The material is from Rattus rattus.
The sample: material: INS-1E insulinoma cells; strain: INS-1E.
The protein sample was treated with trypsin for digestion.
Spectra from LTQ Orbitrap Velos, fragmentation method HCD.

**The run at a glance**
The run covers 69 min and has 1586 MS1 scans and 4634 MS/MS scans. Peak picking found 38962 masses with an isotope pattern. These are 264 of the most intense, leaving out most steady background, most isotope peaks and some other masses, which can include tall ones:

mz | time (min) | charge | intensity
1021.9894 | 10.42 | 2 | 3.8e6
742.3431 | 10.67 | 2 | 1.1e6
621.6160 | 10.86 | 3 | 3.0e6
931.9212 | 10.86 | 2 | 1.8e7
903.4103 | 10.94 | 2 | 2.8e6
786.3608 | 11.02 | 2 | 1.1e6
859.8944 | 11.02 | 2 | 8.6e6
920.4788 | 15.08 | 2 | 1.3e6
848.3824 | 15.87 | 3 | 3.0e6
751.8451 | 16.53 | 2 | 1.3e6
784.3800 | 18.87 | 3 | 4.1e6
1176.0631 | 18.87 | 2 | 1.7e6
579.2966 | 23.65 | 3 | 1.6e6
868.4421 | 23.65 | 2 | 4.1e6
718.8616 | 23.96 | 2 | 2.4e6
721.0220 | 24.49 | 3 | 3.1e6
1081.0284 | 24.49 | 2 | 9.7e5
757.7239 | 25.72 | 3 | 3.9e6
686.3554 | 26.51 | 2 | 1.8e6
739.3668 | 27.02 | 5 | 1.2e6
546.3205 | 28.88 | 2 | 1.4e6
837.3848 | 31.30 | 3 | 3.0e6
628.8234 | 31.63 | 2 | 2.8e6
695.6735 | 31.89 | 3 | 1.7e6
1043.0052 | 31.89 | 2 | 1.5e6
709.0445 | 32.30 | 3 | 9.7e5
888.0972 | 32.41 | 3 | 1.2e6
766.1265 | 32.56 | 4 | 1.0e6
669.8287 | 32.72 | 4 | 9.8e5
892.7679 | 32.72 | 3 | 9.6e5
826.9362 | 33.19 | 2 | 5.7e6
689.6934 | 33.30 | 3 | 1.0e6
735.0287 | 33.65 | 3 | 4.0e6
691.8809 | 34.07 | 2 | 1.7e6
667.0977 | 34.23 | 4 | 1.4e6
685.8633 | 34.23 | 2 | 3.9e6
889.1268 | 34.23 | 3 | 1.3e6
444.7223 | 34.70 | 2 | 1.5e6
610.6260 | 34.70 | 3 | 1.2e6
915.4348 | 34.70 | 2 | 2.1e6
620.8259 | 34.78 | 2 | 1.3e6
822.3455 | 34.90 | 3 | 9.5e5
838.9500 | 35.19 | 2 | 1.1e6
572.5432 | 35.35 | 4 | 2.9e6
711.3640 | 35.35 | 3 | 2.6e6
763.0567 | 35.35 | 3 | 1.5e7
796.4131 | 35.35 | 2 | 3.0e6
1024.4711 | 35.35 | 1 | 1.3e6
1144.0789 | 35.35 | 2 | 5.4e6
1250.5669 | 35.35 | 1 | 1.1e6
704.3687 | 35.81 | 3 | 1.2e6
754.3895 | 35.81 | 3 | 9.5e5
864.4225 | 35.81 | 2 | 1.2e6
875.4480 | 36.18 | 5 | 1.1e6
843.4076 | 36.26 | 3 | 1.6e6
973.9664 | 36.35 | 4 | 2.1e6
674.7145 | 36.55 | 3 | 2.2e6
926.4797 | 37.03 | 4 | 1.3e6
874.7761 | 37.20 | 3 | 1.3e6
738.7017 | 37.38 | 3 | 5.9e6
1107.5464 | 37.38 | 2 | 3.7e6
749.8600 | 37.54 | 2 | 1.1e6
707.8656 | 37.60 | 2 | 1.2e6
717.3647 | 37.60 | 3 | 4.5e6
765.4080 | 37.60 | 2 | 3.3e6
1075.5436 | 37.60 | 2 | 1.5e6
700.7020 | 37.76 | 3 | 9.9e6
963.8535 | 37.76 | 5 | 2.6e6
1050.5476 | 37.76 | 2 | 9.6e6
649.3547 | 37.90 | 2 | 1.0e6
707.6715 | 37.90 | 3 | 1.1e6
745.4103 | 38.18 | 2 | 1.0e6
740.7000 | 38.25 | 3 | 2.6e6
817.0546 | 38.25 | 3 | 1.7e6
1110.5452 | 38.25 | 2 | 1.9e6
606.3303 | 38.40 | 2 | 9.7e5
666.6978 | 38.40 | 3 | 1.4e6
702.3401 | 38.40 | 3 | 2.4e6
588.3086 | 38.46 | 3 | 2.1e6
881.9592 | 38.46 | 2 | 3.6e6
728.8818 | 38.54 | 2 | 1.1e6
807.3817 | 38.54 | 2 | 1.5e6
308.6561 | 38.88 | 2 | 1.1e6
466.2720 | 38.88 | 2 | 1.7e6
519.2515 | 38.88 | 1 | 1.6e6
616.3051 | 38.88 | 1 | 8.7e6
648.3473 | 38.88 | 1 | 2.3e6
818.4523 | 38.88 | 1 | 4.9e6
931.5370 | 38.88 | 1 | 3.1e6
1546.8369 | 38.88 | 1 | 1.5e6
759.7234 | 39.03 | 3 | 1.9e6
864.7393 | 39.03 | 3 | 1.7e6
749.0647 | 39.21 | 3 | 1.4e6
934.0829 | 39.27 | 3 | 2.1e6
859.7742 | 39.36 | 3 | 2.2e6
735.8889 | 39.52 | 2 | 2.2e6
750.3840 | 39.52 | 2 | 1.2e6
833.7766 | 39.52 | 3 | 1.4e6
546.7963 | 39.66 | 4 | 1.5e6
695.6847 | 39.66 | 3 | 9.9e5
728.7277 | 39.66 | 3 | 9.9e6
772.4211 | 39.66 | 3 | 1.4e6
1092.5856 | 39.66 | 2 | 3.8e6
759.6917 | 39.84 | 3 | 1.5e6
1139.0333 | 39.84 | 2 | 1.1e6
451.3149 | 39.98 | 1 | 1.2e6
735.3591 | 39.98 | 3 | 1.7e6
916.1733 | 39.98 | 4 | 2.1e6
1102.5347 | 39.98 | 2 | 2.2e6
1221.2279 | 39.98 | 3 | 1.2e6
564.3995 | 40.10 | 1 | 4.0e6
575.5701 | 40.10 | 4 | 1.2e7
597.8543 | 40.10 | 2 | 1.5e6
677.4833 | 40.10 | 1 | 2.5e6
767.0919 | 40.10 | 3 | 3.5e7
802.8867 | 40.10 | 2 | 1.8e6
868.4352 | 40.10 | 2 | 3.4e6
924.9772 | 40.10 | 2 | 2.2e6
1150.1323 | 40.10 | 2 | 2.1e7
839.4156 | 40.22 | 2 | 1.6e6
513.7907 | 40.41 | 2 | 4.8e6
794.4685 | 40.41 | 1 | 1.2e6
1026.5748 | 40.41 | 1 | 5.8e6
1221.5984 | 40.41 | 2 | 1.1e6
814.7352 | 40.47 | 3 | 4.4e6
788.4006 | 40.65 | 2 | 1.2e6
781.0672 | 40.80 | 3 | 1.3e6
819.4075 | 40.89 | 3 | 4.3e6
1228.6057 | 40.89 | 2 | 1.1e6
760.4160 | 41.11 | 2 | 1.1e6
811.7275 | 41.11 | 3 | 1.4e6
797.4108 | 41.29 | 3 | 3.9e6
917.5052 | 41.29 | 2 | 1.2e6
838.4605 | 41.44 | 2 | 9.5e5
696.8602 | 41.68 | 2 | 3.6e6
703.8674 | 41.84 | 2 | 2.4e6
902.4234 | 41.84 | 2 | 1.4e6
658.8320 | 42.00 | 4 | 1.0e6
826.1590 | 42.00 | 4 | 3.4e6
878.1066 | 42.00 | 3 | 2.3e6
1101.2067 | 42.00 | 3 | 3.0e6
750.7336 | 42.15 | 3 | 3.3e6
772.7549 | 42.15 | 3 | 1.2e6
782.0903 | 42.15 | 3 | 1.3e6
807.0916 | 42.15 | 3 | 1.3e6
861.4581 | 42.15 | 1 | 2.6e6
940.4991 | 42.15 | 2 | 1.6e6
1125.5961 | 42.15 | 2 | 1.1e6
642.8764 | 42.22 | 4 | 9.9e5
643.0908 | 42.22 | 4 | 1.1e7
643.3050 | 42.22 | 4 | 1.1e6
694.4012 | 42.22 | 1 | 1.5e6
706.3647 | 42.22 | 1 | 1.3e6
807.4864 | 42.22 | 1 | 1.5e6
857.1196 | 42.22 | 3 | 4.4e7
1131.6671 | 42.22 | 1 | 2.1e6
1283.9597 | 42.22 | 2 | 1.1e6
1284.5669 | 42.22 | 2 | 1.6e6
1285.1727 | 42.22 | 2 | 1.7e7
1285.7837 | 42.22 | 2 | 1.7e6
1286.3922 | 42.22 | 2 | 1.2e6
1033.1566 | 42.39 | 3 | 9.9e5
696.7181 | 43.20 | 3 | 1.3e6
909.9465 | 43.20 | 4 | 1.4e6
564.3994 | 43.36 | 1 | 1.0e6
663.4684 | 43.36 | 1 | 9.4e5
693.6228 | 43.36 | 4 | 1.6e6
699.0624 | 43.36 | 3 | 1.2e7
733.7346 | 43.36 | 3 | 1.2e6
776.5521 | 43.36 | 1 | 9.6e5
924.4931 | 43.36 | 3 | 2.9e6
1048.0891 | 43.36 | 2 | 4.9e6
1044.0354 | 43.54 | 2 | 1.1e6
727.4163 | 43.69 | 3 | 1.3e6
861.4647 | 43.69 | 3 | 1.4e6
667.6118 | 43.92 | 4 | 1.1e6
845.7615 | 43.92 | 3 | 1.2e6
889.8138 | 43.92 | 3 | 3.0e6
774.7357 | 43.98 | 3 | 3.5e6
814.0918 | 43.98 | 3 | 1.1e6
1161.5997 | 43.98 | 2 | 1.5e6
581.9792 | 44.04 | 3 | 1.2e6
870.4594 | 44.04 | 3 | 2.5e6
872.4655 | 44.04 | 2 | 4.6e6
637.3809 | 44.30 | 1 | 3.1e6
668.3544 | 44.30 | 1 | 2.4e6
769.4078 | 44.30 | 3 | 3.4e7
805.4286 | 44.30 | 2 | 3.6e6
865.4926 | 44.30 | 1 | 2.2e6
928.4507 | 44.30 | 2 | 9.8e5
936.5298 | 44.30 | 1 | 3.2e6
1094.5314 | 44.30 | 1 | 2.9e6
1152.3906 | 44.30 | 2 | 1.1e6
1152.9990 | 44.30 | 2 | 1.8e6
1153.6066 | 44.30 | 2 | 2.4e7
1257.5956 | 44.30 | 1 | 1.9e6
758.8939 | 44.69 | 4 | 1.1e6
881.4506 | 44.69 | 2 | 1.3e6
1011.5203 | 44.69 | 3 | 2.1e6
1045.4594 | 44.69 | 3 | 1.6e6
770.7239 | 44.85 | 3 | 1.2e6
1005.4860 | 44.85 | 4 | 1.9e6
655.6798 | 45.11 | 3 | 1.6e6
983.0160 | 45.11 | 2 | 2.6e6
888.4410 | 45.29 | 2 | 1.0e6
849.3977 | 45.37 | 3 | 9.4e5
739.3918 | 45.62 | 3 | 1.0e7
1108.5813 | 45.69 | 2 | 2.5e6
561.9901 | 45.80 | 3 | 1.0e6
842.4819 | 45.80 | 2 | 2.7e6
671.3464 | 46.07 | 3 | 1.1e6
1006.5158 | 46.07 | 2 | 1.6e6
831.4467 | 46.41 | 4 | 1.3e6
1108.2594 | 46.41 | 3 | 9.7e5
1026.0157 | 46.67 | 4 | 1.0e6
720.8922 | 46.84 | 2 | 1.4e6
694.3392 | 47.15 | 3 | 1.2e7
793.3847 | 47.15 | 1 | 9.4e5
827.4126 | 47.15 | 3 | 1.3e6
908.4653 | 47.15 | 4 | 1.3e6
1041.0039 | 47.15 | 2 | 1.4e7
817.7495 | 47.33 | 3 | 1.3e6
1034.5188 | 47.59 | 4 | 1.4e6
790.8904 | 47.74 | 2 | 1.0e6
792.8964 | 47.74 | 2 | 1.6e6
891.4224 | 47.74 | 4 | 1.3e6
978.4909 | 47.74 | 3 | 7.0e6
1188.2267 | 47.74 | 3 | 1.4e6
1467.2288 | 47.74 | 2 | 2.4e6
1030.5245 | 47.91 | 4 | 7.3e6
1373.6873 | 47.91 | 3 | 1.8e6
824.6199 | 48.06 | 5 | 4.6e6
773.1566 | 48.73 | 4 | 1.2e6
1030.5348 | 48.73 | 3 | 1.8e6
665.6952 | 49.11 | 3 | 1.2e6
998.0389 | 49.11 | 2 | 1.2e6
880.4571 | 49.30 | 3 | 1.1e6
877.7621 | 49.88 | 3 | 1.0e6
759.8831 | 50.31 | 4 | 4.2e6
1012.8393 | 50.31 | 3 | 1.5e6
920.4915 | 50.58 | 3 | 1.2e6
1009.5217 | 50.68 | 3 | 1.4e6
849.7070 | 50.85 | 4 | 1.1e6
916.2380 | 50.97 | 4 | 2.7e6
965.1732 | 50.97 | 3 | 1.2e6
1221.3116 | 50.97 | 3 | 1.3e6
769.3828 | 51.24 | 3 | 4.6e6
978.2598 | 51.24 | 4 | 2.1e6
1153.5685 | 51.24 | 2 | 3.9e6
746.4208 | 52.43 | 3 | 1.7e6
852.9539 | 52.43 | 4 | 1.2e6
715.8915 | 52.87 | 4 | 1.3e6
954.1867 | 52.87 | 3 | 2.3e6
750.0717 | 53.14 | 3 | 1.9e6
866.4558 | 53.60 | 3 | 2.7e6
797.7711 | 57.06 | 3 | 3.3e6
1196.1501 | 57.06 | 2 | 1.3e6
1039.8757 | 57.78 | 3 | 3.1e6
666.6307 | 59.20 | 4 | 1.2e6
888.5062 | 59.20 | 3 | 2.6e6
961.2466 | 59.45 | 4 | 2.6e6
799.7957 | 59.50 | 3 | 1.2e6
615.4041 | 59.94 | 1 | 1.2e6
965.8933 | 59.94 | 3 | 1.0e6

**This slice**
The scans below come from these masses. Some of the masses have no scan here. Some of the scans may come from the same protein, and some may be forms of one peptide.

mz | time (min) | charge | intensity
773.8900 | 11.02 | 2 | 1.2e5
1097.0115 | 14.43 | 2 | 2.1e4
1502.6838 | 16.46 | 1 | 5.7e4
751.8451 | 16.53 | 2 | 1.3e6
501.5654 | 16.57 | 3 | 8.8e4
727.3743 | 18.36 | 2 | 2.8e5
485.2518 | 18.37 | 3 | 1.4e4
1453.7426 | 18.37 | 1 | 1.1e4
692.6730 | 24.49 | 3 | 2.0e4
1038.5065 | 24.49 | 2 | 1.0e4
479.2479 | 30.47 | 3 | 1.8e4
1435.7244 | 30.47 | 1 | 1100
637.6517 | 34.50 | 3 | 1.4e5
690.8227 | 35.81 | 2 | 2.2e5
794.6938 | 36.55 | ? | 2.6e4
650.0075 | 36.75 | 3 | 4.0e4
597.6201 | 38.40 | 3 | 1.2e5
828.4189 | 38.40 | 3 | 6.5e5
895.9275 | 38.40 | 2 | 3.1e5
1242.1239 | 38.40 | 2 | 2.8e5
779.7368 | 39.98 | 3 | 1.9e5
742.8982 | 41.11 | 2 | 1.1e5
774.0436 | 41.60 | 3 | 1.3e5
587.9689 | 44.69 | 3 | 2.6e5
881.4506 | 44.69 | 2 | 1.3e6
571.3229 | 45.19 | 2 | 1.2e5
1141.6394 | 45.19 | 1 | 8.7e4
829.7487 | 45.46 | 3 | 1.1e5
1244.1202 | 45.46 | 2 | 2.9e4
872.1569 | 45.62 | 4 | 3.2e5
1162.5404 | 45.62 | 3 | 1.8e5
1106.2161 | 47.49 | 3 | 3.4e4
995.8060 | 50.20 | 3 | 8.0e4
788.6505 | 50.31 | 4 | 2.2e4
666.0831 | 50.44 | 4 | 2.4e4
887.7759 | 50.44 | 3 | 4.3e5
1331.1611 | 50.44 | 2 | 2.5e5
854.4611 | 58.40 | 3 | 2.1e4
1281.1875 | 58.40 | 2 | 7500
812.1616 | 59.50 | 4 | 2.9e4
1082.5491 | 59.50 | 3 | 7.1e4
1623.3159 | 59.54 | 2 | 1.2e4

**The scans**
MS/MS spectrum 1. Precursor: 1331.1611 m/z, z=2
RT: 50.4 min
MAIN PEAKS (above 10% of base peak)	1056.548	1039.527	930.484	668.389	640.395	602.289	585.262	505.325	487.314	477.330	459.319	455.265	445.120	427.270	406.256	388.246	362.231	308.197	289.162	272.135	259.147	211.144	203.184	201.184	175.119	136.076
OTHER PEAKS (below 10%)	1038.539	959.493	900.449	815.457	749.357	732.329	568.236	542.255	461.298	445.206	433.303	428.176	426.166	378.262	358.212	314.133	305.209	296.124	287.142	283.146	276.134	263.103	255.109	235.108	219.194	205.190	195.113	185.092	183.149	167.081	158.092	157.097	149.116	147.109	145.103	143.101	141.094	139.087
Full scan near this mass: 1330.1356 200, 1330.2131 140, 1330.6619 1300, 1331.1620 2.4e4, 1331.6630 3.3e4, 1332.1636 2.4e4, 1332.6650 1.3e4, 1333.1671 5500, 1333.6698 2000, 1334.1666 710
Fragment ions:
y1: 175.12
y2: 289.16
y5: 602.29
y6: 749.36
y8: 959.49
y9: 1056.55
b1: 406.26
b2: 505.33
b3: 668.39
b4: 815.46
b5: 930.48
y1-NH3: 158.09
y2-NH3: 272.14
y5-NH3: 585.26
y6-NH3: 732.33
y9-H2O: 1038.54
y9-NH3: 1039.53
b2-H2O: 487.31
a1: 378.26
a2: 477.33
a3: 640.40
int(VG): 157.10
int(PS-H2O): 167.08
int(PL-CO): 183.15
int(PS): 185.09
int(PP): 195.11
int(PL): 211.14
int(FD-CO): 235.11
int(FD): 263.10
int(FQ): 276.13
int(PSE-H2O): 296.12
int(PPL): 308.20
int(PSE): 314.13
int(PLF): 358.21
int(YFD): 426.17
int(PSEN): 428.18
int(PPLF): 455.27
Imm-Y: 136.08
cleaved tag: 305.21
Proposed peptide: [iTRAQ8plex]-TVYFDFQVGEDPPLFPSENR (99%)
From: Transmembrane emp24 domain-containing protein 7 (Tmed7, D3ZTX0, Rattus norvegicus)

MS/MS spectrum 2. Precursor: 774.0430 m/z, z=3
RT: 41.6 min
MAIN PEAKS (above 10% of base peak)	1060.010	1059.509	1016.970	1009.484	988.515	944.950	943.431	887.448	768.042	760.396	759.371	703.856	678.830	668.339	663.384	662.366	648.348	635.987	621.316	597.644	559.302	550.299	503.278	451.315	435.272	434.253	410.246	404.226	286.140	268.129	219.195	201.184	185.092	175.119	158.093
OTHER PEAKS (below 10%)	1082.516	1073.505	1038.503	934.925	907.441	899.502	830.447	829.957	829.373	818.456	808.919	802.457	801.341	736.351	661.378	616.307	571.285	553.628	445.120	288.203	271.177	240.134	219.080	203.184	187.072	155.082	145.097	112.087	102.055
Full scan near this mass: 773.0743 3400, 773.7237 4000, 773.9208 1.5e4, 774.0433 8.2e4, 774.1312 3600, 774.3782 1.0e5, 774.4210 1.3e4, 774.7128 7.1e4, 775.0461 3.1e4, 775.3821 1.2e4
Fragment ions:
y1: 175.12
y2: 288.20
y3: 435.27
y4: 550.30
y5: 663.38
y6++: 410.25
y8++: 503.28
y12++: 668.34
y13++: 703.86
y14++: 760.40
b2: 185.09
b3: 286.14
b7: 801.34
b16++: 829.37
b18++: 943.43
b19++: 1016.97
b20++: 1073.51
y1-NH3: 158.09
y2-NH3: 271.18
y6-NH3: 802.46
y8-NH3: 988.52
y16-NH3++: 887.45
y18-NH3++: 1009.48
y19-H2O++: 1059.51
y19-NH3++: 1060.01
b3-H2O: 268.13
b18-NH3++: 934.93
prec-H2O+++: 768.04
int(GE): 187.07
Imm-E: 102.06
Imm-R-NH3: 112.09
Proposed peptide: [Acetyl]-AATEDDRLAGSGEGERLDFLR (99%)
From: Geranylgeranyl transferase type-1 subunit beta (Pggt1b, P53610, Rattus norvegicus)

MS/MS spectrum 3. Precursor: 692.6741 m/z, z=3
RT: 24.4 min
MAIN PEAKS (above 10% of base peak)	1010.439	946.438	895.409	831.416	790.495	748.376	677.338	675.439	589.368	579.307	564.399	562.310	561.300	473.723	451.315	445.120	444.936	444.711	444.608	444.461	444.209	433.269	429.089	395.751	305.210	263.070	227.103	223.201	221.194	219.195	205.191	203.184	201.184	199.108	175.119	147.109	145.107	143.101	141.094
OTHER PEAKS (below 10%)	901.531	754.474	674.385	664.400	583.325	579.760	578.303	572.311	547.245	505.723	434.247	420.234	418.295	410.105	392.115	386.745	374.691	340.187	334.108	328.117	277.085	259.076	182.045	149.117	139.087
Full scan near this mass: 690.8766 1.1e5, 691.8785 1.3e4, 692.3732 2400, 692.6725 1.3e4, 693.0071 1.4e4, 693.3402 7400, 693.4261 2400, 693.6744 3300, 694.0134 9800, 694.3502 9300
Fragment ions:
y1: 451.32
y2: 564.40
y4: 790.50
y4++: 395.75
b1: 433.27
b2: 562.31
b3: 677.34
b4: 748.38
b5: 895.41
b6: 1010.44
y3-H2O: 675.44
y4-H2O++: 386.75
y5-H2O: 901.53
b5-CH4SO: 831.42
b6-CH4SO: 946.44
int(EP-CO): 199.11
int(EP): 227.10
int(M[Oxidation]E-H2O): 259.08
int(M[Oxidation]D): 263.07
int(M[Oxidation]E): 277.09
int(DAM[Oxidation]): 334.11
int(PEI): 340.19
int(DM[Oxidation]E): 392.12
int(M[Oxidation]DM[Oxidation]): 410.11
cleaved tag: 305.21
Proposed peptide: [iTRAQ8plex]-QEDAM[Oxidation]DM[Oxidation]EPEIK[iTRAQ8plex] (99%)
From: Constitutive coactivator of peroxisome proliferator-activated receptor gamma (Fam120b, A0A0G2K8J8, Rattus norvegicus)

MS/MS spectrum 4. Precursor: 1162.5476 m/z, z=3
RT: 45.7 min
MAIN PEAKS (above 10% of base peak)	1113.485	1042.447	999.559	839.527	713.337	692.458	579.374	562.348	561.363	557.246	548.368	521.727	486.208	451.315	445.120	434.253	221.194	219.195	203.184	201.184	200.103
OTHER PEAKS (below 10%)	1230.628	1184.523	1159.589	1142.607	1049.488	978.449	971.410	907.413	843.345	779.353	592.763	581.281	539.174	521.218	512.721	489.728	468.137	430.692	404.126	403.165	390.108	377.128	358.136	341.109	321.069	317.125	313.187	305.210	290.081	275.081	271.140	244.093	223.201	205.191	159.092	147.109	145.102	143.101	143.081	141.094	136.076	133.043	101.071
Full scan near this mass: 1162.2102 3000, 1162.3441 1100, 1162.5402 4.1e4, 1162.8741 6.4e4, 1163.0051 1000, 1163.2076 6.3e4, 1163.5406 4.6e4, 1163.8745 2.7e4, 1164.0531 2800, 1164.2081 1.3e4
Fragment ions:
y1: 451.32
y2: 579.37
y3: 692.46
y4: 839.53
y5: 999.56
y6: 1159.59
y7: 1230.63
b1: 434.25
b2: 581.28
b4: 843.35
b5: 971.41
b6: 1042.45
b7: 1113.49
b8: 1184.52
y2-H2O: 561.36
y2-NH3: 562.35
b4-CH4SO: 779.35
b5-CH4SO: 907.41
b6-CH4SO: 978.45
b7-CH4SO: 1049.49
int(QAA): 271.14
int(AQL): 313.19
int(QDN): 358.14
int(DNC[Carbamidomethyl]): 390.11
int(C[Carbamidomethyl]EL): 403.17
int(NC[Carbamidomethyl]E): 404.13
int(C[Carbamidomethyl]C[Carbamidomethyl]F): 468.14
int(AC[Carbamidomethyl]C[Carbamidomethyl]F): 539.17
Imm-Q: 101.07
Imm-C(cam): 133.04
cleaved tag: 305.21
Proposed peptide: [iTRAQ8plex]-EM[Oxidation]M[Oxidation]DQAAAQLAQDNC[Carbamidomethyl]ELAC[Carbamidomethyl]C[Carbamidomethyl]FIQK[iTRAQ8plex] (90%)
From: CCR4-NOT transcription complex, subunit 1 (Cnot1, G3V7M0, Rattus norvegicus)

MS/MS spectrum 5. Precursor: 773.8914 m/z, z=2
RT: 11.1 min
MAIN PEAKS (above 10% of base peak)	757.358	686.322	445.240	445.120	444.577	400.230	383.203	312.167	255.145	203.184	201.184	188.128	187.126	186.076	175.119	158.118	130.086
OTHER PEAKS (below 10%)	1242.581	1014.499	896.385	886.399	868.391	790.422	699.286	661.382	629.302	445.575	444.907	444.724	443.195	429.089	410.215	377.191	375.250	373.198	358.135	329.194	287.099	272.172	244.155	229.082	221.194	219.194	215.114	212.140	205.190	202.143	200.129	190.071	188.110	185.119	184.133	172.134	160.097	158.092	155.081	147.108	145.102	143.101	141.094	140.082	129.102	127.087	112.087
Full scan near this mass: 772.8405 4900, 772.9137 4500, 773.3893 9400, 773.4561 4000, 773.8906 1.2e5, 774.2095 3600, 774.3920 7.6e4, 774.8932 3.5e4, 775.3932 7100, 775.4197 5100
Fragment ions:
y1: 175.12
y2: 272.17
y3: 329.19
y4: 400.23
y7: 629.30
y8: 686.32
y9: 757.36
y10: 886.40
b2: 229.08
b3: 661.38
b4: 790.42
y1-NH3: 158.09
y2-NH3: 255.15
y3-NH3: 312.17
y4-NH3: 383.20
y10-H2O: 868.39
int(GP-CO): 127.09
int(GP): 155.08
int(GGGD): 287.10
Imm-R-NH3: 112.09
Proposed peptide: [Acetyl]-ADK[iTRAQ8plex]EAGGGDAGPR (99%)
From: Heat shock protein family A (Hsp70) member 12A (Hspa12a, A0ABK0L380, Rattus norvegicus)

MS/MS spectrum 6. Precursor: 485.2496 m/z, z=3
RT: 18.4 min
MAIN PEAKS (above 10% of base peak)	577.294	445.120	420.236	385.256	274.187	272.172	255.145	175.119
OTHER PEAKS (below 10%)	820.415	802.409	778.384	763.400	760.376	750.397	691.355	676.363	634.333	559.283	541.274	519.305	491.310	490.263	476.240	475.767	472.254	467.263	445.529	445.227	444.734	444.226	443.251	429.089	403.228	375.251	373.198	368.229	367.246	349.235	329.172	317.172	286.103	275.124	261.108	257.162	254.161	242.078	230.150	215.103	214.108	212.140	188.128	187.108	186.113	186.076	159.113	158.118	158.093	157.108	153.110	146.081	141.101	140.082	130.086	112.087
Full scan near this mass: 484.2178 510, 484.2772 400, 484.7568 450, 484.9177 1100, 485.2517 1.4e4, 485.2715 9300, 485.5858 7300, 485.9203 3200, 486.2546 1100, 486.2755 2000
Fragment ions:
y1: 175.12
y2: 274.19
y3: 403.23
y4: 490.26
y5: 577.29
y6: 676.36
y7: 763.40
y8: 820.42
b1: 420.24
b2: 519.31
b3: 634.33
b4: 691.36
b5: 778.38
y1-H2O: 157.11
y1-NH3: 158.09
y2-NH3: 257.16
y4-H2O: 472.25
y5-H2O: 559.28
y7-H2O++: 373.20
y8-H2O: 802.41
b5-H2O: 760.38
a2: 491.31
a5: 750.40
Imm-R-NH3: 112.09
Proposed peptide: [iTRAQ8plex]-DVDGSVSSEVR (90%)
From: Lipolysis-stimulated lipoprotein receptor (Lsr, Q9WU74, Rattus norvegicus)

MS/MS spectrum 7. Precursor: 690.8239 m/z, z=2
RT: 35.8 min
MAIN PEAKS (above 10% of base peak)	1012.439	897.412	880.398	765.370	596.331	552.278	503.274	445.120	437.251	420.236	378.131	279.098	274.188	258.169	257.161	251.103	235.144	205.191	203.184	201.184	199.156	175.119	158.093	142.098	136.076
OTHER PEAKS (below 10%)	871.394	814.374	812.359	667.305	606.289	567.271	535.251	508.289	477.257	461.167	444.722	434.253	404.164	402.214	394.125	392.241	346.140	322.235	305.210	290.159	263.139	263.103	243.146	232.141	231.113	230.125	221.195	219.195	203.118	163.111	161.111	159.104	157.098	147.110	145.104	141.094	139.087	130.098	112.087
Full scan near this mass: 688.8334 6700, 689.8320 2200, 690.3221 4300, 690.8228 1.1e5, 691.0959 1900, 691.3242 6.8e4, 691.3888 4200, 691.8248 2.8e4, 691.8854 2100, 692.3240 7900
Fragment ions:
y1: 175.12
y2: 274.19
y3: 437.25
y4: 552.28
y5: 667.31
y6: 814.37
b1: 420.24
b2: 567.27
y1-NH3: 158.09
y2-NH3: 257.16
y4-NH3: 535.25
y7-CH4SO: 897.41
b2-CH4SO: 503.27
b4-CH4SO: 765.37
b5-CH4SO: 880.40
a1: 392.24
int(YV-CO): 235.14
int(DY-CO): 251.10
int(FD): 263.10
int(YV): 263.14
int(DY): 279.10
int(FDD): 378.13
int(DDY): 394.13
Imm-R-NH3: 112.09
Imm-Y: 136.08
cleaved tag: 305.21
Proposed peptide: [iTRAQ8plex]-DM[Oxidation]FDDYVR (99%)
From: Carbohydrate-responsive element-binding protein (Mlxipl, Q8VIP2, Rattus norvegicus)

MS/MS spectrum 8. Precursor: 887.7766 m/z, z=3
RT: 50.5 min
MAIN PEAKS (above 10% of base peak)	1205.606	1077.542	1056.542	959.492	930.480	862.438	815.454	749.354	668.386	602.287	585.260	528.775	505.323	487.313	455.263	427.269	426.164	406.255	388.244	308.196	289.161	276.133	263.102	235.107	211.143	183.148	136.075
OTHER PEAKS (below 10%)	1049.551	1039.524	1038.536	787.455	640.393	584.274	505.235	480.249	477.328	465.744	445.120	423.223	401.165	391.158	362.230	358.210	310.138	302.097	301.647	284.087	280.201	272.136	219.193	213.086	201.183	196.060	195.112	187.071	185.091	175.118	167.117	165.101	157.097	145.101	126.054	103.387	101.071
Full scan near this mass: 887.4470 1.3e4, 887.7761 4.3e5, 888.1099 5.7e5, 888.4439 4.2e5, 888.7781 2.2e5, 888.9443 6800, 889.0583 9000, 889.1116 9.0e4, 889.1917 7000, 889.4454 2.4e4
The same neutral mass as scan 1, in a different charge state and at about the same time. Shared peaks include that scan's b4, b5, y1, y2, y5, y6, y8 and y9.
Fragment ions:
y1: 175.12
y2: 289.16
y4: 505.24
y5: 602.29
y5++: 301.65
y6: 749.35
y7: 862.44
y8: 959.49
y8++: 480.25
y9: 1056.54
y9++: 528.78
b1: 406.26
b2: 505.32
b3: 668.39
b4: 815.45
b5: 930.48
b6: 1077.54
b7: 1205.61
y2-NH3: 272.14
y5-H2O: 584.27
y5-NH3: 585.26
y9-H2O: 1038.54
y9-NH3: 1039.52
b2-H2O: 487.31
a2: 477.33
a3: 640.39
a4: 787.46
a6: 1049.55
int(VG): 157.10
int(PP-CO): 167.12
int(PL-CO): 183.15
int(PS): 185.09
int(GE): 187.07
int(PP): 195.11
int(PL): 211.14
int(DP): 213.09
int(FD-CO): 235.11
int(FD): 263.10
int(FQ): 276.13
int(GED-H2O): 284.09
int(GED): 302.10
int(PPL): 308.20
int(DPP): 310.14
int(PLF): 358.21
int(DFQ): 391.16
int(VGED): 401.17
int(DPPL): 423.22
int(YFD): 426.16
int(PPLF): 455.26
Imm-Q: 101.07
Imm-Y: 136.08
Proposed peptide: [iTRAQ8plex]-TVYFDFQVGEDPPLFPSENR (99%)
From: Transmembrane emp24 domain-containing protein 7 (Tmed7, D3ZTX0, Rattus norvegicus)

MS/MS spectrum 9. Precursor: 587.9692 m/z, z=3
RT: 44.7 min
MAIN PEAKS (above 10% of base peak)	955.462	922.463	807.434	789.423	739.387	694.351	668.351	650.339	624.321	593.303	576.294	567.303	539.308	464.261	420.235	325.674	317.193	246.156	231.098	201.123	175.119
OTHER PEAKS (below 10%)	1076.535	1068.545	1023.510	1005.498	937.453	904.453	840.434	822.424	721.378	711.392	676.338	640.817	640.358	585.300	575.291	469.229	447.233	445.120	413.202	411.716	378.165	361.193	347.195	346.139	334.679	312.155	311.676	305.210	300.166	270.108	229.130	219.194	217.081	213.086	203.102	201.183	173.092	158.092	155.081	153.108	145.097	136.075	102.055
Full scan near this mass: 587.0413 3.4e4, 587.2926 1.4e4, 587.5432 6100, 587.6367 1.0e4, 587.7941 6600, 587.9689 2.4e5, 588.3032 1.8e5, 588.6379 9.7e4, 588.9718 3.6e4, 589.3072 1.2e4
Fragment ions:
y1: 175.12
y2: 246.16
y3: 317.19
y4: 464.26
y5: 593.30
y6: 694.35
y7: 807.43
y8: 922.46
y9: 1023.51
b1: 420.24
b2: 567.30
b3: 668.35
b4: 739.39
b5: 840.43
b6: 955.46
b7: 1068.55
y1-NH3: 158.09
y2-NH3: 229.13
y3-NH3: 300.17
y4-NH3: 447.23
y5-H2O: 575.29
y6-H2O: 676.34
y7-H2O: 789.42
y8-H2O: 904.45
y9-H2O: 1005.50
y10-H2O: 1076.54
b3-H2O: 650.34
b4-H2O: 721.38
b5-H2O: 822.42
b6-H2O: 937.45
a2: 539.31
a3: 640.36
a4: 711.39
int(TA-CO): 145.10
int(TA-H2O): 155.08
int(TA): 173.09
int(TE-CO): 203.10
int(TE-H2O): 213.09
int(TD): 217.08
int(TE): 231.10
int(TEF): 378.17
Imm-E: 102.06
cleaved tag: 305.21
Proposed peptide: [iTRAQ8plex]-DFTATDLTEFAAR (99%)
From: 3-ketoacyl-CoA thiolase, mitochondrial (Acaa2, P13437, Rattus norvegicus)

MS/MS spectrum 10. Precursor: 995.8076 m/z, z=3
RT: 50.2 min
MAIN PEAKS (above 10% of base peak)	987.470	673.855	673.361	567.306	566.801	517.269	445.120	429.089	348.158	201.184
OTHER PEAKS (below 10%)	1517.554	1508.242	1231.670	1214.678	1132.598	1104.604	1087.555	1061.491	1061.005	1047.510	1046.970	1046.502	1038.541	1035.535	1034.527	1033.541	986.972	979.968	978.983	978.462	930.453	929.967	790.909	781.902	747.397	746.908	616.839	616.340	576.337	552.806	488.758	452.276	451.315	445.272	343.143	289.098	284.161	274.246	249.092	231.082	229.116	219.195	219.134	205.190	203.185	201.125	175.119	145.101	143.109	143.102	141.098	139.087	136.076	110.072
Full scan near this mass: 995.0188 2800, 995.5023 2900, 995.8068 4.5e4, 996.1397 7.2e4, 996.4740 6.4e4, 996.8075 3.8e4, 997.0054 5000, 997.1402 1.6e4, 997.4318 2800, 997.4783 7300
Fragment ions:
y2: 219.13
b2: 576.34
b6++: 488.76
b7: 1033.54
b7++: 517.27
b8: 1132.60
b8++: 566.80
b9: 1231.67
b9++: 616.34
b10++: 673.36
b11++: 746.91
b15++: 986.97
y2-H2O: 201.13
y3-H2O: 348.16
b12-NH3++: 781.90
b15-NH3++: 978.46
a8: 1104.60
Imm-Y: 136.08
b8++ 13C: 567.31
b9++ 13C: 616.84
b10++ 13C: 673.86
b15++ 13C: 987.47
b7 13C: 1034.53
b7 13C2: 1035.54
Proposed peptide: [iTRAQ8plex]-RDSGQQGVVNFSYDDFIQC[Carbamidomethyl]VM[Oxidation]TV (90%)
From: Sorcin (Sri, A0ABK0LJ61, Rattus norvegicus)

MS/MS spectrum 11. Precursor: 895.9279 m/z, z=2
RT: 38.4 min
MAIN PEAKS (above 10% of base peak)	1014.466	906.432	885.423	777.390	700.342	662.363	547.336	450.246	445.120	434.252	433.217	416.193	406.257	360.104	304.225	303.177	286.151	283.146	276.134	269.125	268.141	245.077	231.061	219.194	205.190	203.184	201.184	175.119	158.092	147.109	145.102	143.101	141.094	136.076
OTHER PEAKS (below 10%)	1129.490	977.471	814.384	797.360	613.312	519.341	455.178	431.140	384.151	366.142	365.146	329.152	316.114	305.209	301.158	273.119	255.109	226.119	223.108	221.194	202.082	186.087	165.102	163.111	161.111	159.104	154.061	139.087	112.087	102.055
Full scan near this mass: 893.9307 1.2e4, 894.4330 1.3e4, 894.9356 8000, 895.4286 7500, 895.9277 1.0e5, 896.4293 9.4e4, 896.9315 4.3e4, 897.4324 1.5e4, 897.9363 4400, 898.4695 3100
Fragment ions:
y1: 175.12
y2: 303.18
y3: 450.25
y4: 613.31
y5: 700.34
y6: 814.38
y7: 885.42
y8: 1014.47
y9: 1129.49
b1: 434.25
b2: 547.34
b3: 662.36
b4: 777.39
b5: 906.43
b6: 977.47
y1-NH3: 158.09
y2-NH3: 286.15
y3-NH3: 433.22
y6-NH3: 797.36
a1: 406.26
a2: 519.34
int(AN): 186.09
int(NS): 202.08
int(DD): 231.06
int(DE): 245.08
int(ANS-H2O): 255.11
int(ANS): 273.12
int(FQ): 276.13
int(DEA): 316.11
int(DDE): 360.10
int(NSY): 365.15
int(DDEA): 431.14
Imm-E: 102.06
Imm-R-NH3: 112.09
Imm-Y: 136.08
cleaved tag: 305.21
Proposed peptide: [iTRAQ8plex]-EIDDEANSYFQR (99%)
From: CCR4-NOT transcription complex, subunit 1 (Cnot1, G3V7M0, Rattus norvegicus)

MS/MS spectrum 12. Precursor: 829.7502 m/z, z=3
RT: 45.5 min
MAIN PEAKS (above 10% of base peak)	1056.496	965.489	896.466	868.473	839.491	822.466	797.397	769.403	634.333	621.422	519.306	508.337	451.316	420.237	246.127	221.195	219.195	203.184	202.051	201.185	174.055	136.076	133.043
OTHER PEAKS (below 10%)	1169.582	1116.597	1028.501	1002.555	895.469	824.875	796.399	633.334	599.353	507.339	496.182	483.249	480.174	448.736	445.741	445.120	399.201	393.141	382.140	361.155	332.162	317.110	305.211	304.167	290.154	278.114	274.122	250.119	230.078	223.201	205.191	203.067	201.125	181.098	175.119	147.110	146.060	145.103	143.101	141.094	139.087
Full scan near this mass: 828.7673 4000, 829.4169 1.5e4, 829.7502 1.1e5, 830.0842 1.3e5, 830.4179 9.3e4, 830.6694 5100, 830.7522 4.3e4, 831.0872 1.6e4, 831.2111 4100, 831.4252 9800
Fragment ions:
y1: 451.32
y2: 508.34
y3: 621.42
y4: 839.49
y5: 1002.56
y6: 1116.60
b1: 420.24
b2: 519.31
b3: 634.33
b4: 797.40
b5: 896.47
b6: 1056.50
b7: 1169.58
y4-NH3: 822.47
a4: 769.40
a5: 868.47
a6: 1028.50
int(IS): 201.13
int(SD): 203.07
int(DN): 230.08
int(C[Carbamidomethyl]I-CO): 246.13
int(NY-CO): 250.12
int(C[Carbamidomethyl]I): 274.12
int(NY): 278.11
int(W[Dioxidation]L-CO): 304.17
int(SDN): 317.11
int(W[Dioxidation]L): 332.16
int(C[Carbamidomethyl]IS): 361.16
int(YW[Dioxidation]): 382.14
int(DNY): 393.14
int(SDNY): 480.17
int(NYW[Dioxidation]): 496.18
Imm-C(cam): 133.04
Imm-Y: 136.08
cleaved tag: 305.21
Proposed peptide: [iTRAQ8plex]-DVDYVC[Carbamidomethyl]ISDNYW[Dioxidation]LGK[iTRAQ8plex] (90%)
From: Cytosolic non-specific dipeptidase (Cndp2, Q6Q0N1, Rattus norvegicus)

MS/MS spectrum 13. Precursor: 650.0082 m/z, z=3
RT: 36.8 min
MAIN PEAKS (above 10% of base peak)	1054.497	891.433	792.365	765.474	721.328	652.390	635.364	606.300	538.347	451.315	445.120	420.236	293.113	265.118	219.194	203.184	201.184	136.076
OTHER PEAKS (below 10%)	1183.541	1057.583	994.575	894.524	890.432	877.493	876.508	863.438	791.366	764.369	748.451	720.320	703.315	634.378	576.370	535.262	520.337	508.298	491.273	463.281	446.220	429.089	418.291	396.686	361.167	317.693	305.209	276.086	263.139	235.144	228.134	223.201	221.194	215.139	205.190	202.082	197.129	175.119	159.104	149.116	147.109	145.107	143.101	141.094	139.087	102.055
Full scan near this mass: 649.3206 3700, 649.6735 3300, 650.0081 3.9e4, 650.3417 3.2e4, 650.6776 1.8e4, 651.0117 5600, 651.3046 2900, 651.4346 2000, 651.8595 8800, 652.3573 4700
Fragment ions:
y1: 451.32
y2: 538.35
y3: 652.39
y4: 765.47
y5: 894.52
y6: 1057.58
b1: 420.24
b2: 491.27
b3: 606.30
b4: 721.33
b5: 792.37
b6: 891.43
b7: 1054.50
b8: 1183.54
y2-H2O: 520.34
y3-H2O: 634.38
y3-NH3: 635.36
y3-H2O++: 317.69
y4-NH3: 748.45
y5-H2O: 876.51
y5-NH3: 877.49
b4-H2O: 703.32
a2: 463.28
a5: 764.37
a6: 863.44
int(NS): 202.08
int(LN): 228.13
int(VY-CO): 235.14
int(VY): 263.14
int(YE-CO): 265.12
int(YE): 293.11
Imm-E: 102.06
Imm-Y: 136.08
cleaved tag: 305.21
Proposed peptide: [iTRAQ8plex]-DADDAVYELNSK[iTRAQ8plex] (99%)
From: Serine/arginine-rich splicing factor 6 (Srsf6, G3V6S8, Rattus norvegicus)

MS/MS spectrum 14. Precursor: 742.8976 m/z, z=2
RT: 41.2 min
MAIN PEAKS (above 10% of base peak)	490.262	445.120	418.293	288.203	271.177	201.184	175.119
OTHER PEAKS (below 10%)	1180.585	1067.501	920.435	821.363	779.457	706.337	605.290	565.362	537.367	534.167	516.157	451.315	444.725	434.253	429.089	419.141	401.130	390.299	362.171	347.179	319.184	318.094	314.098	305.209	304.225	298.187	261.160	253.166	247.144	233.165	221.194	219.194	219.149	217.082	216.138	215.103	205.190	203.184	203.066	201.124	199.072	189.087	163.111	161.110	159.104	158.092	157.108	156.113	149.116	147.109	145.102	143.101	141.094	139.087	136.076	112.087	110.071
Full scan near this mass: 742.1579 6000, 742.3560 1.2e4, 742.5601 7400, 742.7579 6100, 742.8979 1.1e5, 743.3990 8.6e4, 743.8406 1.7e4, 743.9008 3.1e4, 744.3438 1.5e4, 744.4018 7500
Fragment ions:
y1: 175.12
y2: 288.20
y4: 490.26
y5: 605.29
y6: 706.34
y7: 821.36
y8: 920.44
y9: 1067.50
b1: 418.29
b2: 565.36
b4: 779.46
y1-H2O: 157.11
y1-NH3: 158.09
y2-NH3: 271.18
a1: 390.30
a2: 537.37
int(DT-CO): 189.09
int(DT-H2O): 199.07
int(DS): 203.07
int(VD): 215.10
int(DT): 217.08
int(FV-CO): 219.15
int(FV): 247.14
int(DSD): 318.09
int(FVD): 362.17
int(DTDS): 419.14
Imm-R-NH3: 112.09
cleaved tag: 305.21
Proposed peptide: [iTRAQ8plex]-IFVDTDSDIR (99%)
From: Uridine-cytidine kinase (Uckl1, A0A8I6GA89, Rattus norvegicus)

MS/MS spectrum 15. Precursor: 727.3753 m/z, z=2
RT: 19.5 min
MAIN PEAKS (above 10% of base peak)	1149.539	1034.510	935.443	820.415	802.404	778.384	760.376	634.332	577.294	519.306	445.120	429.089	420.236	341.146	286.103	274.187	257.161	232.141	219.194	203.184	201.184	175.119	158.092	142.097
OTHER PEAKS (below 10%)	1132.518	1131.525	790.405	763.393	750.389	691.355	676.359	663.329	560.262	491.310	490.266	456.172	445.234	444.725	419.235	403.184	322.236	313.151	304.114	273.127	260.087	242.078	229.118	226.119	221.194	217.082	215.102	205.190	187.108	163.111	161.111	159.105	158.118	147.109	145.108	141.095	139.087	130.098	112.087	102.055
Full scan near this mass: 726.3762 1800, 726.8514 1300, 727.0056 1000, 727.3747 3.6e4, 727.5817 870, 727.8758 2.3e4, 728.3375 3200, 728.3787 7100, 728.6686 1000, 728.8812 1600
Same neutral mass as scan 6, at another charge. The peaks in common include that scan's b5, y1, y2, y4, y5, y6, y7 and y8.
Fragment ions:
y1: 175.12
y2: 274.19
y4: 490.27
y5: 577.29
y6: 676.36
y7: 763.39
y8: 820.42
y9: 935.44
y10: 1034.51
b1: 420.24
b2: 519.31
b3: 634.33
b4: 691.36
b5: 778.38
y1-NH3: 158.09
y2-NH3: 257.16
y5-NH3: 560.26
y8-H2O: 802.40
b5-H2O: 760.38
a2: 491.31
a5: 750.39
int(SV): 187.11
int(VD): 215.10
int(SE): 217.08
int(EV): 229.12
int(DGS-H2O): 242.08
int(DGS): 260.09
int(SSE-H2O): 286.10
int(SSE): 304.11
int(VSSE): 403.18
Imm-E: 102.06
Imm-R-NH3: 112.09
Proposed peptide: [iTRAQ8plex]-DVDGSVSSEVR (99%)
From: Lipolysis-stimulated lipoprotein receptor (Lsr, Q9WU74, Rattus norvegicus)

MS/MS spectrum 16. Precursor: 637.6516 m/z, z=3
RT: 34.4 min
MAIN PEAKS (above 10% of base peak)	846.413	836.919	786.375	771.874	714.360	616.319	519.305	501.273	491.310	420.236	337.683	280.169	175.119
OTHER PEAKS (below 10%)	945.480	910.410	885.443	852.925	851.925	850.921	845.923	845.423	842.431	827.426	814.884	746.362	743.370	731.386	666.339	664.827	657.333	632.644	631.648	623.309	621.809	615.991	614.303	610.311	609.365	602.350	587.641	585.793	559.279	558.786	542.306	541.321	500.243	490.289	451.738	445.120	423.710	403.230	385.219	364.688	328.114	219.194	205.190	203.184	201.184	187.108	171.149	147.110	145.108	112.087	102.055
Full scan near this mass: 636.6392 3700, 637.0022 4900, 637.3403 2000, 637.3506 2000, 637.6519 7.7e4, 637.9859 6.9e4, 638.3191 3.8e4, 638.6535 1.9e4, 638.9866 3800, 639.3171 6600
Fragment ions:
y1: 175.12
y3: 403.23
y4++: 280.17
y5++: 337.68
y7++: 451.74
y8++: 501.27
y9++: 558.79
y10++: 623.31
y12++: 746.36
b1: 420.24
b2: 519.31
b3: 666.34
b5: 910.41
y3-H2O: 385.22
y4-H2O: 541.32
y4-NH3: 542.31
y5-NH3: 657.33
y6-NH3: 786.38
y7-NH3: 885.44
y10-H2O++: 614.30
y12-CH4SO++: 714.36
b3-CH4SO: 602.35
b4-CH4SO: 731.39
b5-CH4SO: 846.41
b6-CH4SO: 945.48
a2: 491.31
prec-CH4SO+++: 616.32
prec-H2O+++: 631.65
int(VEDR): 500.24
Imm-E: 102.06
Imm-R-NH3: 112.09
y9++ 13C: 559.28
Proposed peptide: [iTRAQ8plex]-DVM[Oxidation]EDVVEDRLDR (99%)
From: Syntaxin-binding protein 2 (Stxbp2, Q62753, Rattus norvegicus)

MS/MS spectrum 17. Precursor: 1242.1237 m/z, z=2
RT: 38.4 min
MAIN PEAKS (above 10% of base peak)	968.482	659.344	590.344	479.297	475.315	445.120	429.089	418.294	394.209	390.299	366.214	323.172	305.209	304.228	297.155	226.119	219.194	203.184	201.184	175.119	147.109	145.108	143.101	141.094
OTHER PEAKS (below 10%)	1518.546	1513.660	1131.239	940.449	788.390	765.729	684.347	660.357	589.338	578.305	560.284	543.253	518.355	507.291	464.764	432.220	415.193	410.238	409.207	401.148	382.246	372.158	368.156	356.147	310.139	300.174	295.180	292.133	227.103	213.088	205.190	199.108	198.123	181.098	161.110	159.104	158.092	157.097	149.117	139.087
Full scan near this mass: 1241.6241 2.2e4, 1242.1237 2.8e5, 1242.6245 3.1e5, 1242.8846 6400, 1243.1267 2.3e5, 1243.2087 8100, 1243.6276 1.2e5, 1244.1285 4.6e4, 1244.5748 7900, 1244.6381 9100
Fragment ions:
y1: 175.12
y4: 432.22
y5: 560.28
y6: 659.34
y7: 788.39
b1: 418.29
b2: 475.32
b3: 590.34
y1-NH3: 158.09
y4-NH3: 415.19
y5-NH3: 543.25
y9-CH4SO: 968.48
a1: 390.30
int(PQA): 297.16
int(DPP): 310.14
int(PPQ): 323.17
int(PEE): 356.15
int(PPQA): 394.21
int(PQAL): 410.24
int(PPQAL): 507.29
cleaved tag: 305.21
y6 13C: 660.36
Proposed peptide: [iTRAQ8plex]-IGDPPQALPEEPM[Oxidation]EVQGAER (90%)
From: Large proline-rich protein BAG6 (Bag6, Q6MG49, Rattus norvegicus)

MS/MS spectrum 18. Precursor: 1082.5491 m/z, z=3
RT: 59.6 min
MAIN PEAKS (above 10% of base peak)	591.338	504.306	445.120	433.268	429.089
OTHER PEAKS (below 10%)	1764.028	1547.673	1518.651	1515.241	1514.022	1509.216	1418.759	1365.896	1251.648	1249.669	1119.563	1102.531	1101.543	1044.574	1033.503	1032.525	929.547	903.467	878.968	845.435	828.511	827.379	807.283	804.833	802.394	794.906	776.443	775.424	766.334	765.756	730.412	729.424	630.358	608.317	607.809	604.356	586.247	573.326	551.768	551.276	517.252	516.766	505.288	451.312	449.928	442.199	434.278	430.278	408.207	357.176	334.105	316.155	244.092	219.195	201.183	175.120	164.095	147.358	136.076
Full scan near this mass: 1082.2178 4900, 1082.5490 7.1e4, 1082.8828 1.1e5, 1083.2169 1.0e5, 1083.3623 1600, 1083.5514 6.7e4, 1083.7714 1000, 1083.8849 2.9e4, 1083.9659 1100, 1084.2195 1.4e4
Fragment ions:
y1: 175.12
y4: 430.28
y6: 630.36
y7: 729.42
y8: 828.51
y9: 929.55
y10: 1044.57
b1: 433.27
b2: 504.31
b3: 591.34
b5: 775.42
b6: 903.47
b7: 1032.53
b8: 1119.56
b3-H2O: 573.33
b8-H2O: 1101.54
b8-NH3: 1102.53
int(SID): 316.16
int(IDQ): 357.18
int(PSQE): 442.20
Imm-Y: 136.08
b1 13C: 434.28
Proposed peptide: [iTRAQ8plex]-QASPSQESIDQLVYM[Oxidation]GFDTVVAEAALR (99%)
From: Negative regulator of ubiquitin-like proteins 1 (Nub1, A0ABK0LZ87, Rattus norvegicus)

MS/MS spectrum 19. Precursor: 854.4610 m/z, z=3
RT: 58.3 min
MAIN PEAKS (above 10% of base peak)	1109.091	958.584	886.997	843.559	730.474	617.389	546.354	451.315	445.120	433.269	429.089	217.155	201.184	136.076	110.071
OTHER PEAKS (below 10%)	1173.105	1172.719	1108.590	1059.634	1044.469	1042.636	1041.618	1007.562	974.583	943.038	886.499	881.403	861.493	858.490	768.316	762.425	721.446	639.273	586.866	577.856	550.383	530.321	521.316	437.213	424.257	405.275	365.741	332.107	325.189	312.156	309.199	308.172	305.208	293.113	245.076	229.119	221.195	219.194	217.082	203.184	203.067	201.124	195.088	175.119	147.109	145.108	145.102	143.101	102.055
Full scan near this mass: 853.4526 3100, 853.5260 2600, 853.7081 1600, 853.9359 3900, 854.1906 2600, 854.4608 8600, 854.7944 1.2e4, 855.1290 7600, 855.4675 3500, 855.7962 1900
Fragment ions:
y2: 217.16
b1: 433.27
b2: 546.35
b3: 617.39
b4: 730.47
b5: 843.56
b6: 958.58
b7: 1059.63
b8: 1172.72
b13++: 886.50
b14++: 943.04
b15++: 1007.56
b17++: 1108.59
b18++: 1173.11
b7-H2O: 1041.62
a1: 405.28
int(HG): 195.09
int(LD-CO): 201.12
int(SD): 203.07
int(DT): 217.08
int(LD): 229.12
int(DE): 245.08
int(YE): 293.11
int(IHG): 308.17
int(ESD): 332.11
int(EIHG): 437.21
Imm-E: 102.06
Imm-H: 110.07
Imm-Y: 136.08
cleaved tag: 305.21
b13++ 13C: 887.00
b7-H2O 13C: 1042.64
b17++ 13C: 1109.09
Proposed peptide: [iTRAQ8plex]-QLAILDTLYEIHGLESDEVV (99%)
From: Pleckstrin homology domain-containing family A member 8 (Plekha8, D3ZY60, Rattus norvegicus)

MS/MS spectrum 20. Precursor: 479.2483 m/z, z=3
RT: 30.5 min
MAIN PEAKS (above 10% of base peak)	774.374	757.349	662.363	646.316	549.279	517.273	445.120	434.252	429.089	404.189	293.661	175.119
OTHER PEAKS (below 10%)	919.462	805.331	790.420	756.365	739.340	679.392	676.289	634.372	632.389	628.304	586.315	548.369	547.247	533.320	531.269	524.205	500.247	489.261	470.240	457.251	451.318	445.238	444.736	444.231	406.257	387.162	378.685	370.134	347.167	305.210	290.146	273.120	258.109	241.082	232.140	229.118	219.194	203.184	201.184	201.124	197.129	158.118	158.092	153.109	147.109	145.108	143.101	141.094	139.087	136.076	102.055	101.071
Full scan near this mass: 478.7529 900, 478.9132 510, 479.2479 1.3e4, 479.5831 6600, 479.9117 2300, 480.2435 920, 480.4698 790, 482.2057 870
Fragment ions:
y1: 175.12
y2: 290.15
y3: 404.19
y4: 517.27
y5: 646.32
y6: 774.37
y7++: 444.23
b1: 434.25
b2: 549.28
b3: 662.36
b4: 790.42
b5: 919.46
y1-NH3: 158.09
y2-NH3: 273.12
y3-NH3: 387.16
y4-NH3: 500.25
y5-H2O: 628.30
y6-H2O: 756.37
y6-NH3: 757.35
y6-H2O++: 378.69
b2-H2O: 531.27
a1: 406.26
a3: 634.37
int(DL-CO): 201.12
int(DL): 229.12
int(QE): 258.11
Imm-Q: 101.07
Imm-E: 102.06
cleaved tag: 305.21
Proposed peptide: [iTRAQ8plex]-EDLQELNDR (99%)
From: Prelamin-A/C (Lmna, P48679, Rattus norvegicus)

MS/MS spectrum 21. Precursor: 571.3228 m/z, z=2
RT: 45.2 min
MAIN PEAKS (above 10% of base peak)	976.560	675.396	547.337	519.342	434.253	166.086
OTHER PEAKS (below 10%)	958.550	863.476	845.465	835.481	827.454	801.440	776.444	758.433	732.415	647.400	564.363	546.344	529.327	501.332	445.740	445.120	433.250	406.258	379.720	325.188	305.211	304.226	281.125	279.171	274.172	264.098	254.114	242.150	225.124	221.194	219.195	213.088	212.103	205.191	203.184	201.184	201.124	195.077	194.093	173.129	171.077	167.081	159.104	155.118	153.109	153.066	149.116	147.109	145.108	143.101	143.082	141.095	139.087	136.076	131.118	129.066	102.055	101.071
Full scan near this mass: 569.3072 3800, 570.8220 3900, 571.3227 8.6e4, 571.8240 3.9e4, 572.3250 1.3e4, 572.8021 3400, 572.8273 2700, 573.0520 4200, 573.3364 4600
Fragment ions:
y1: 166.09
y2: 279.17
b1: 434.25
b2: 547.34
b3: 675.40
b4: 776.44
b5: 863.48
b6: 976.56
b2-H2O: 529.33
b4-H2O: 758.43
b5-H2O: 845.47
b6-H2O: 958.55
a1: 406.26
a2: 519.34
a3: 647.40
a5: 835.48
int(SI-CO): 173.13
int(SI): 201.12
int(LQ): 242.15
Imm-Q: 101.07
Imm-E: 102.06
cleaved tag: 305.21
Proposed peptide: [iTRAQ8plex]-ELQTSIF (99%)
From: ER membrane protein complex subunit 3 (Emc3, Q5U2V8, Rattus norvegicus)

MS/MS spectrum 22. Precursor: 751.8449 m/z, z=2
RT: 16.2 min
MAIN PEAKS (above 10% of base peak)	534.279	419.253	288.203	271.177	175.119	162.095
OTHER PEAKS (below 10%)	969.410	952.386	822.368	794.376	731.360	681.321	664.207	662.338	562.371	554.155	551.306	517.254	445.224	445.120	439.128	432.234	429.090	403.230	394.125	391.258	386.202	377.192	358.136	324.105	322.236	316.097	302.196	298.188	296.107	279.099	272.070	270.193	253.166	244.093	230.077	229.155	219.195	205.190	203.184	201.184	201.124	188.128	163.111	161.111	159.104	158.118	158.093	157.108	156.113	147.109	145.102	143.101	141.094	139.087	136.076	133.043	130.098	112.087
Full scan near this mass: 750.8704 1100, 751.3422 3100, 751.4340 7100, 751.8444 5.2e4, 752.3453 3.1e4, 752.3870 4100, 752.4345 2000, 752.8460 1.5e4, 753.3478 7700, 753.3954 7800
Fragment ions:
y1: 175.12
y2: 288.20
y3: 403.23
y5: 681.32
y7: 969.41
b1: 419.25
b2: 534.28
b3: 662.34
b4: 822.37
y1-H2O: 157.11
y1-NH3: 158.09
y2-H2O: 270.19
y2-NH3: 271.18
y3-NH3: 386.20
y7-NH3: 952.39
b2-NH3: 517.25
a1: 391.26
a4: 794.38
int(DQ): 244.09
int(YD): 279.10
int(C[Carbamidomethyl]Y-CO): 296.11
int(C[Carbamidomethyl]Y): 324.11
int(YDD): 394.13
int(C[Carbamidomethyl]YD): 439.13
int(C[Carbamidomethyl]YDD): 554.16
Imm-R-NH3: 112.09
Imm-C(cam): 133.04
Imm-Y: 136.08
Proposed peptide: [iTRAQ8plex]-NDQC[Carbamidomethyl]YDDIR (99%)
From: Coronin (Coro1c, A6J220, Rattus norvegicus)

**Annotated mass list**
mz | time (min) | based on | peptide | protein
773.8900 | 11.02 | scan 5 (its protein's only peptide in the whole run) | [Acetyl]-ADK[iTRAQ8plex]EAGGGDAGPR | Hspa12a (rests on one peptide)
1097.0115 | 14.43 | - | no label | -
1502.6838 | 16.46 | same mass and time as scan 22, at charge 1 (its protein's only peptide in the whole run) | [iTRAQ8plex]-NDQC[Carbamidomethyl]YDDIR | Coro1c (rests on one peptide)
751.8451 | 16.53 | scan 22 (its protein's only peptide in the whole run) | [iTRAQ8plex]-NDQC[Carbamidomethyl]YDDIR | Coro1c (rests on one peptide)
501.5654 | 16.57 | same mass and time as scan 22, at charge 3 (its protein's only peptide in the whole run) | [iTRAQ8plex]-NDQC[Carbamidomethyl]YDDIR | Coro1c (rests on one peptide)
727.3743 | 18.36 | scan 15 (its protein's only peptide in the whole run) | [iTRAQ8plex]-DVDGSVSSEVR | Lsr (rests on one peptide)
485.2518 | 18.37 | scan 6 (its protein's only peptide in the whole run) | [iTRAQ8plex]-DVDGSVSSEVR | Lsr (rests on one peptide)
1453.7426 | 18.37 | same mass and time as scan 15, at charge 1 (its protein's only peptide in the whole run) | [iTRAQ8plex]-DVDGSVSSEVR | Lsr (rests on one peptide)
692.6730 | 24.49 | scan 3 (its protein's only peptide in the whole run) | [iTRAQ8plex]-QEDAM[Oxidation]DM[Oxidation]EPEIK[iTRAQ8plex] | Fam120b (rests on one peptide)
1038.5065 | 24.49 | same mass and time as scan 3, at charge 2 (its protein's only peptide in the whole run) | [iTRAQ8plex]-QEDAM[Oxidation]DM[Oxidation]EPEIK[iTRAQ8plex] | Fam120b (rests on one peptide)
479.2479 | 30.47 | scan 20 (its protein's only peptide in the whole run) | [iTRAQ8plex]-EDLQELNDR | Lmna (rests on one peptide)
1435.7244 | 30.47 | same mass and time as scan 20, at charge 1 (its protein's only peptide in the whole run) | [iTRAQ8plex]-EDLQELNDR | Lmna (rests on one peptide)
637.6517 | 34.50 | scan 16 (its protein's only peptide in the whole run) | [iTRAQ8plex]-DVM[Oxidation]EDVVEDRLDR | Stxbp2 (rests on one peptide)
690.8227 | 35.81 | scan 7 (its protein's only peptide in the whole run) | [iTRAQ8plex]-DM[Oxidation]FDDYVR | Mlxipl (rests on one peptide)
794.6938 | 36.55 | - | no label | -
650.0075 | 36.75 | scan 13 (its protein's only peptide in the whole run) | [iTRAQ8plex]-DADDAVYELNSK[iTRAQ8plex] | Srsf6 (rests on one peptide)
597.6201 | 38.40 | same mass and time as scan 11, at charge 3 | [iTRAQ8plex]-EIDDEANSYFQR | Cnot1
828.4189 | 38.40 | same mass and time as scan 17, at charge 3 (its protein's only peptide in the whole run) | [iTRAQ8plex]-IGDPPQALPEEPM[Oxidation]EVQGAER | Bag6 (rests on one peptide)
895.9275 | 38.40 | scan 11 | [iTRAQ8plex]-EIDDEANSYFQR | Cnot1
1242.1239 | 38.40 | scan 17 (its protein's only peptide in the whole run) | [iTRAQ8plex]-IGDPPQALPEEPM[Oxidation]EVQGAER | Bag6 (rests on one peptide)
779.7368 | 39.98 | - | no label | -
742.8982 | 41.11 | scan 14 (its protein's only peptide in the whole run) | [iTRAQ8plex]-IFVDTDSDIR | Uckl1 (rests on one peptide)
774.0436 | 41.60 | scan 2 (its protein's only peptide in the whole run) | [Acetyl]-AATEDDRLAGSGEGERLDFLR | Pggt1b (rests on one peptide)
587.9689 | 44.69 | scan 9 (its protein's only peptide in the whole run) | [iTRAQ8plex]-DFTATDLTEFAAR | Acaa2 (rests on one peptide)
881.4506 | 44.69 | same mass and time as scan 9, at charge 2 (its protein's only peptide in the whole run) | [iTRAQ8plex]-DFTATDLTEFAAR | Acaa2 (rests on one peptide)
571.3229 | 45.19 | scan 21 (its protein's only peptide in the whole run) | [iTRAQ8plex]-ELQTSIF | Emc3 (rests on one peptide)
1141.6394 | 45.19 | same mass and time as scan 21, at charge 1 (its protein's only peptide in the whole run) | [iTRAQ8plex]-ELQTSIF | Emc3 (rests on one peptide)
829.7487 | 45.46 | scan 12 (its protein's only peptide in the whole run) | [iTRAQ8plex]-DVDYVC[Carbamidomethyl]ISDNYW[Dioxidation]LGK[iTRAQ8plex] | Cndp2 (rests on one peptide)
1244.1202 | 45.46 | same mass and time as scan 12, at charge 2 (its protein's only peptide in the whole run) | [iTRAQ8plex]-DVDYVC[Carbamidomethyl]ISDNYW[Dioxidation]LGK[iTRAQ8plex] | Cndp2 (rests on one peptide)
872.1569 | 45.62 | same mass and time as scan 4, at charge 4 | [iTRAQ8plex]-EM[Oxidation]M[Oxidation]DQAAAQLAQDNC[Carbamidomethyl]ELAC[Carbamidomethyl]C[Carbamidomethyl]FIQK[iTRAQ8plex] | Cnot1
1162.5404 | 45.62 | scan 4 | [iTRAQ8plex]-EM[Oxidation]M[Oxidation]DQAAAQLAQDNC[Carbamidomethyl]ELAC[Carbamidomethyl]C[Carbamidomethyl]FIQK[iTRAQ8plex] | Cnot1
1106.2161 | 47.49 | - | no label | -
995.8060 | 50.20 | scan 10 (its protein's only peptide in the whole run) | [iTRAQ8plex]-RDSGQQGVVNFSYDDFIQC[Carbamidomethyl]VM[Oxidation]TV | Sri (rests on one peptide)
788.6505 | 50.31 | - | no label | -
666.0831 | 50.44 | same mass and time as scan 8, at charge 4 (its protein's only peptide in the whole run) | [iTRAQ8plex]-TVYFDFQVGEDPPLFPSENR | Tmed7 (rests on one peptide)
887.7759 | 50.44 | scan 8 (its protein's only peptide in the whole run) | [iTRAQ8plex]-TVYFDFQVGEDPPLFPSENR | Tmed7 (rests on one peptide)
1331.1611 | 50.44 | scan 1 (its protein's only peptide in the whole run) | [iTRAQ8plex]-TVYFDFQVGEDPPLFPSENR | Tmed7 (rests on one peptide)
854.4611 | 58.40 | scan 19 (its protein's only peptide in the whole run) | [iTRAQ8plex]-QLAILDTLYEIHGLESDEVV | Plekha8 (rests on one peptide)
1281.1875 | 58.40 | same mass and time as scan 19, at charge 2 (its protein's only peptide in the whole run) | [iTRAQ8plex]-QLAILDTLYEIHGLESDEVV | Plekha8 (rests on one peptide)
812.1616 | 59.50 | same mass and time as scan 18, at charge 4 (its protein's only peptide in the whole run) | [iTRAQ8plex]-QASPSQESIDQLVYM[Oxidation]GFDTVVAEAALR | Nub1 (rests on one peptide)
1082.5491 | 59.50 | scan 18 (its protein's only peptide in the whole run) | [iTRAQ8plex]-QASPSQESIDQLVYM[Oxidation]GFDTVVAEAALR | Nub1 (rests on one peptide)
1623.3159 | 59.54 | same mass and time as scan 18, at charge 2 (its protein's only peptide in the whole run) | [iTRAQ8plex]-QASPSQESIDQLVYM[Oxidation]GFDTVVAEAALR | Nub1 (rests on one peptide)

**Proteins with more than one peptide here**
- Scans 4 and 11: 2 peptides of CCR4-NOT transcription complex, subunit 1 (Cnot1, G3V7M0, Rattus norvegicus). These scans cover residues 843-854 and 1486-1509 of its 2376 residues.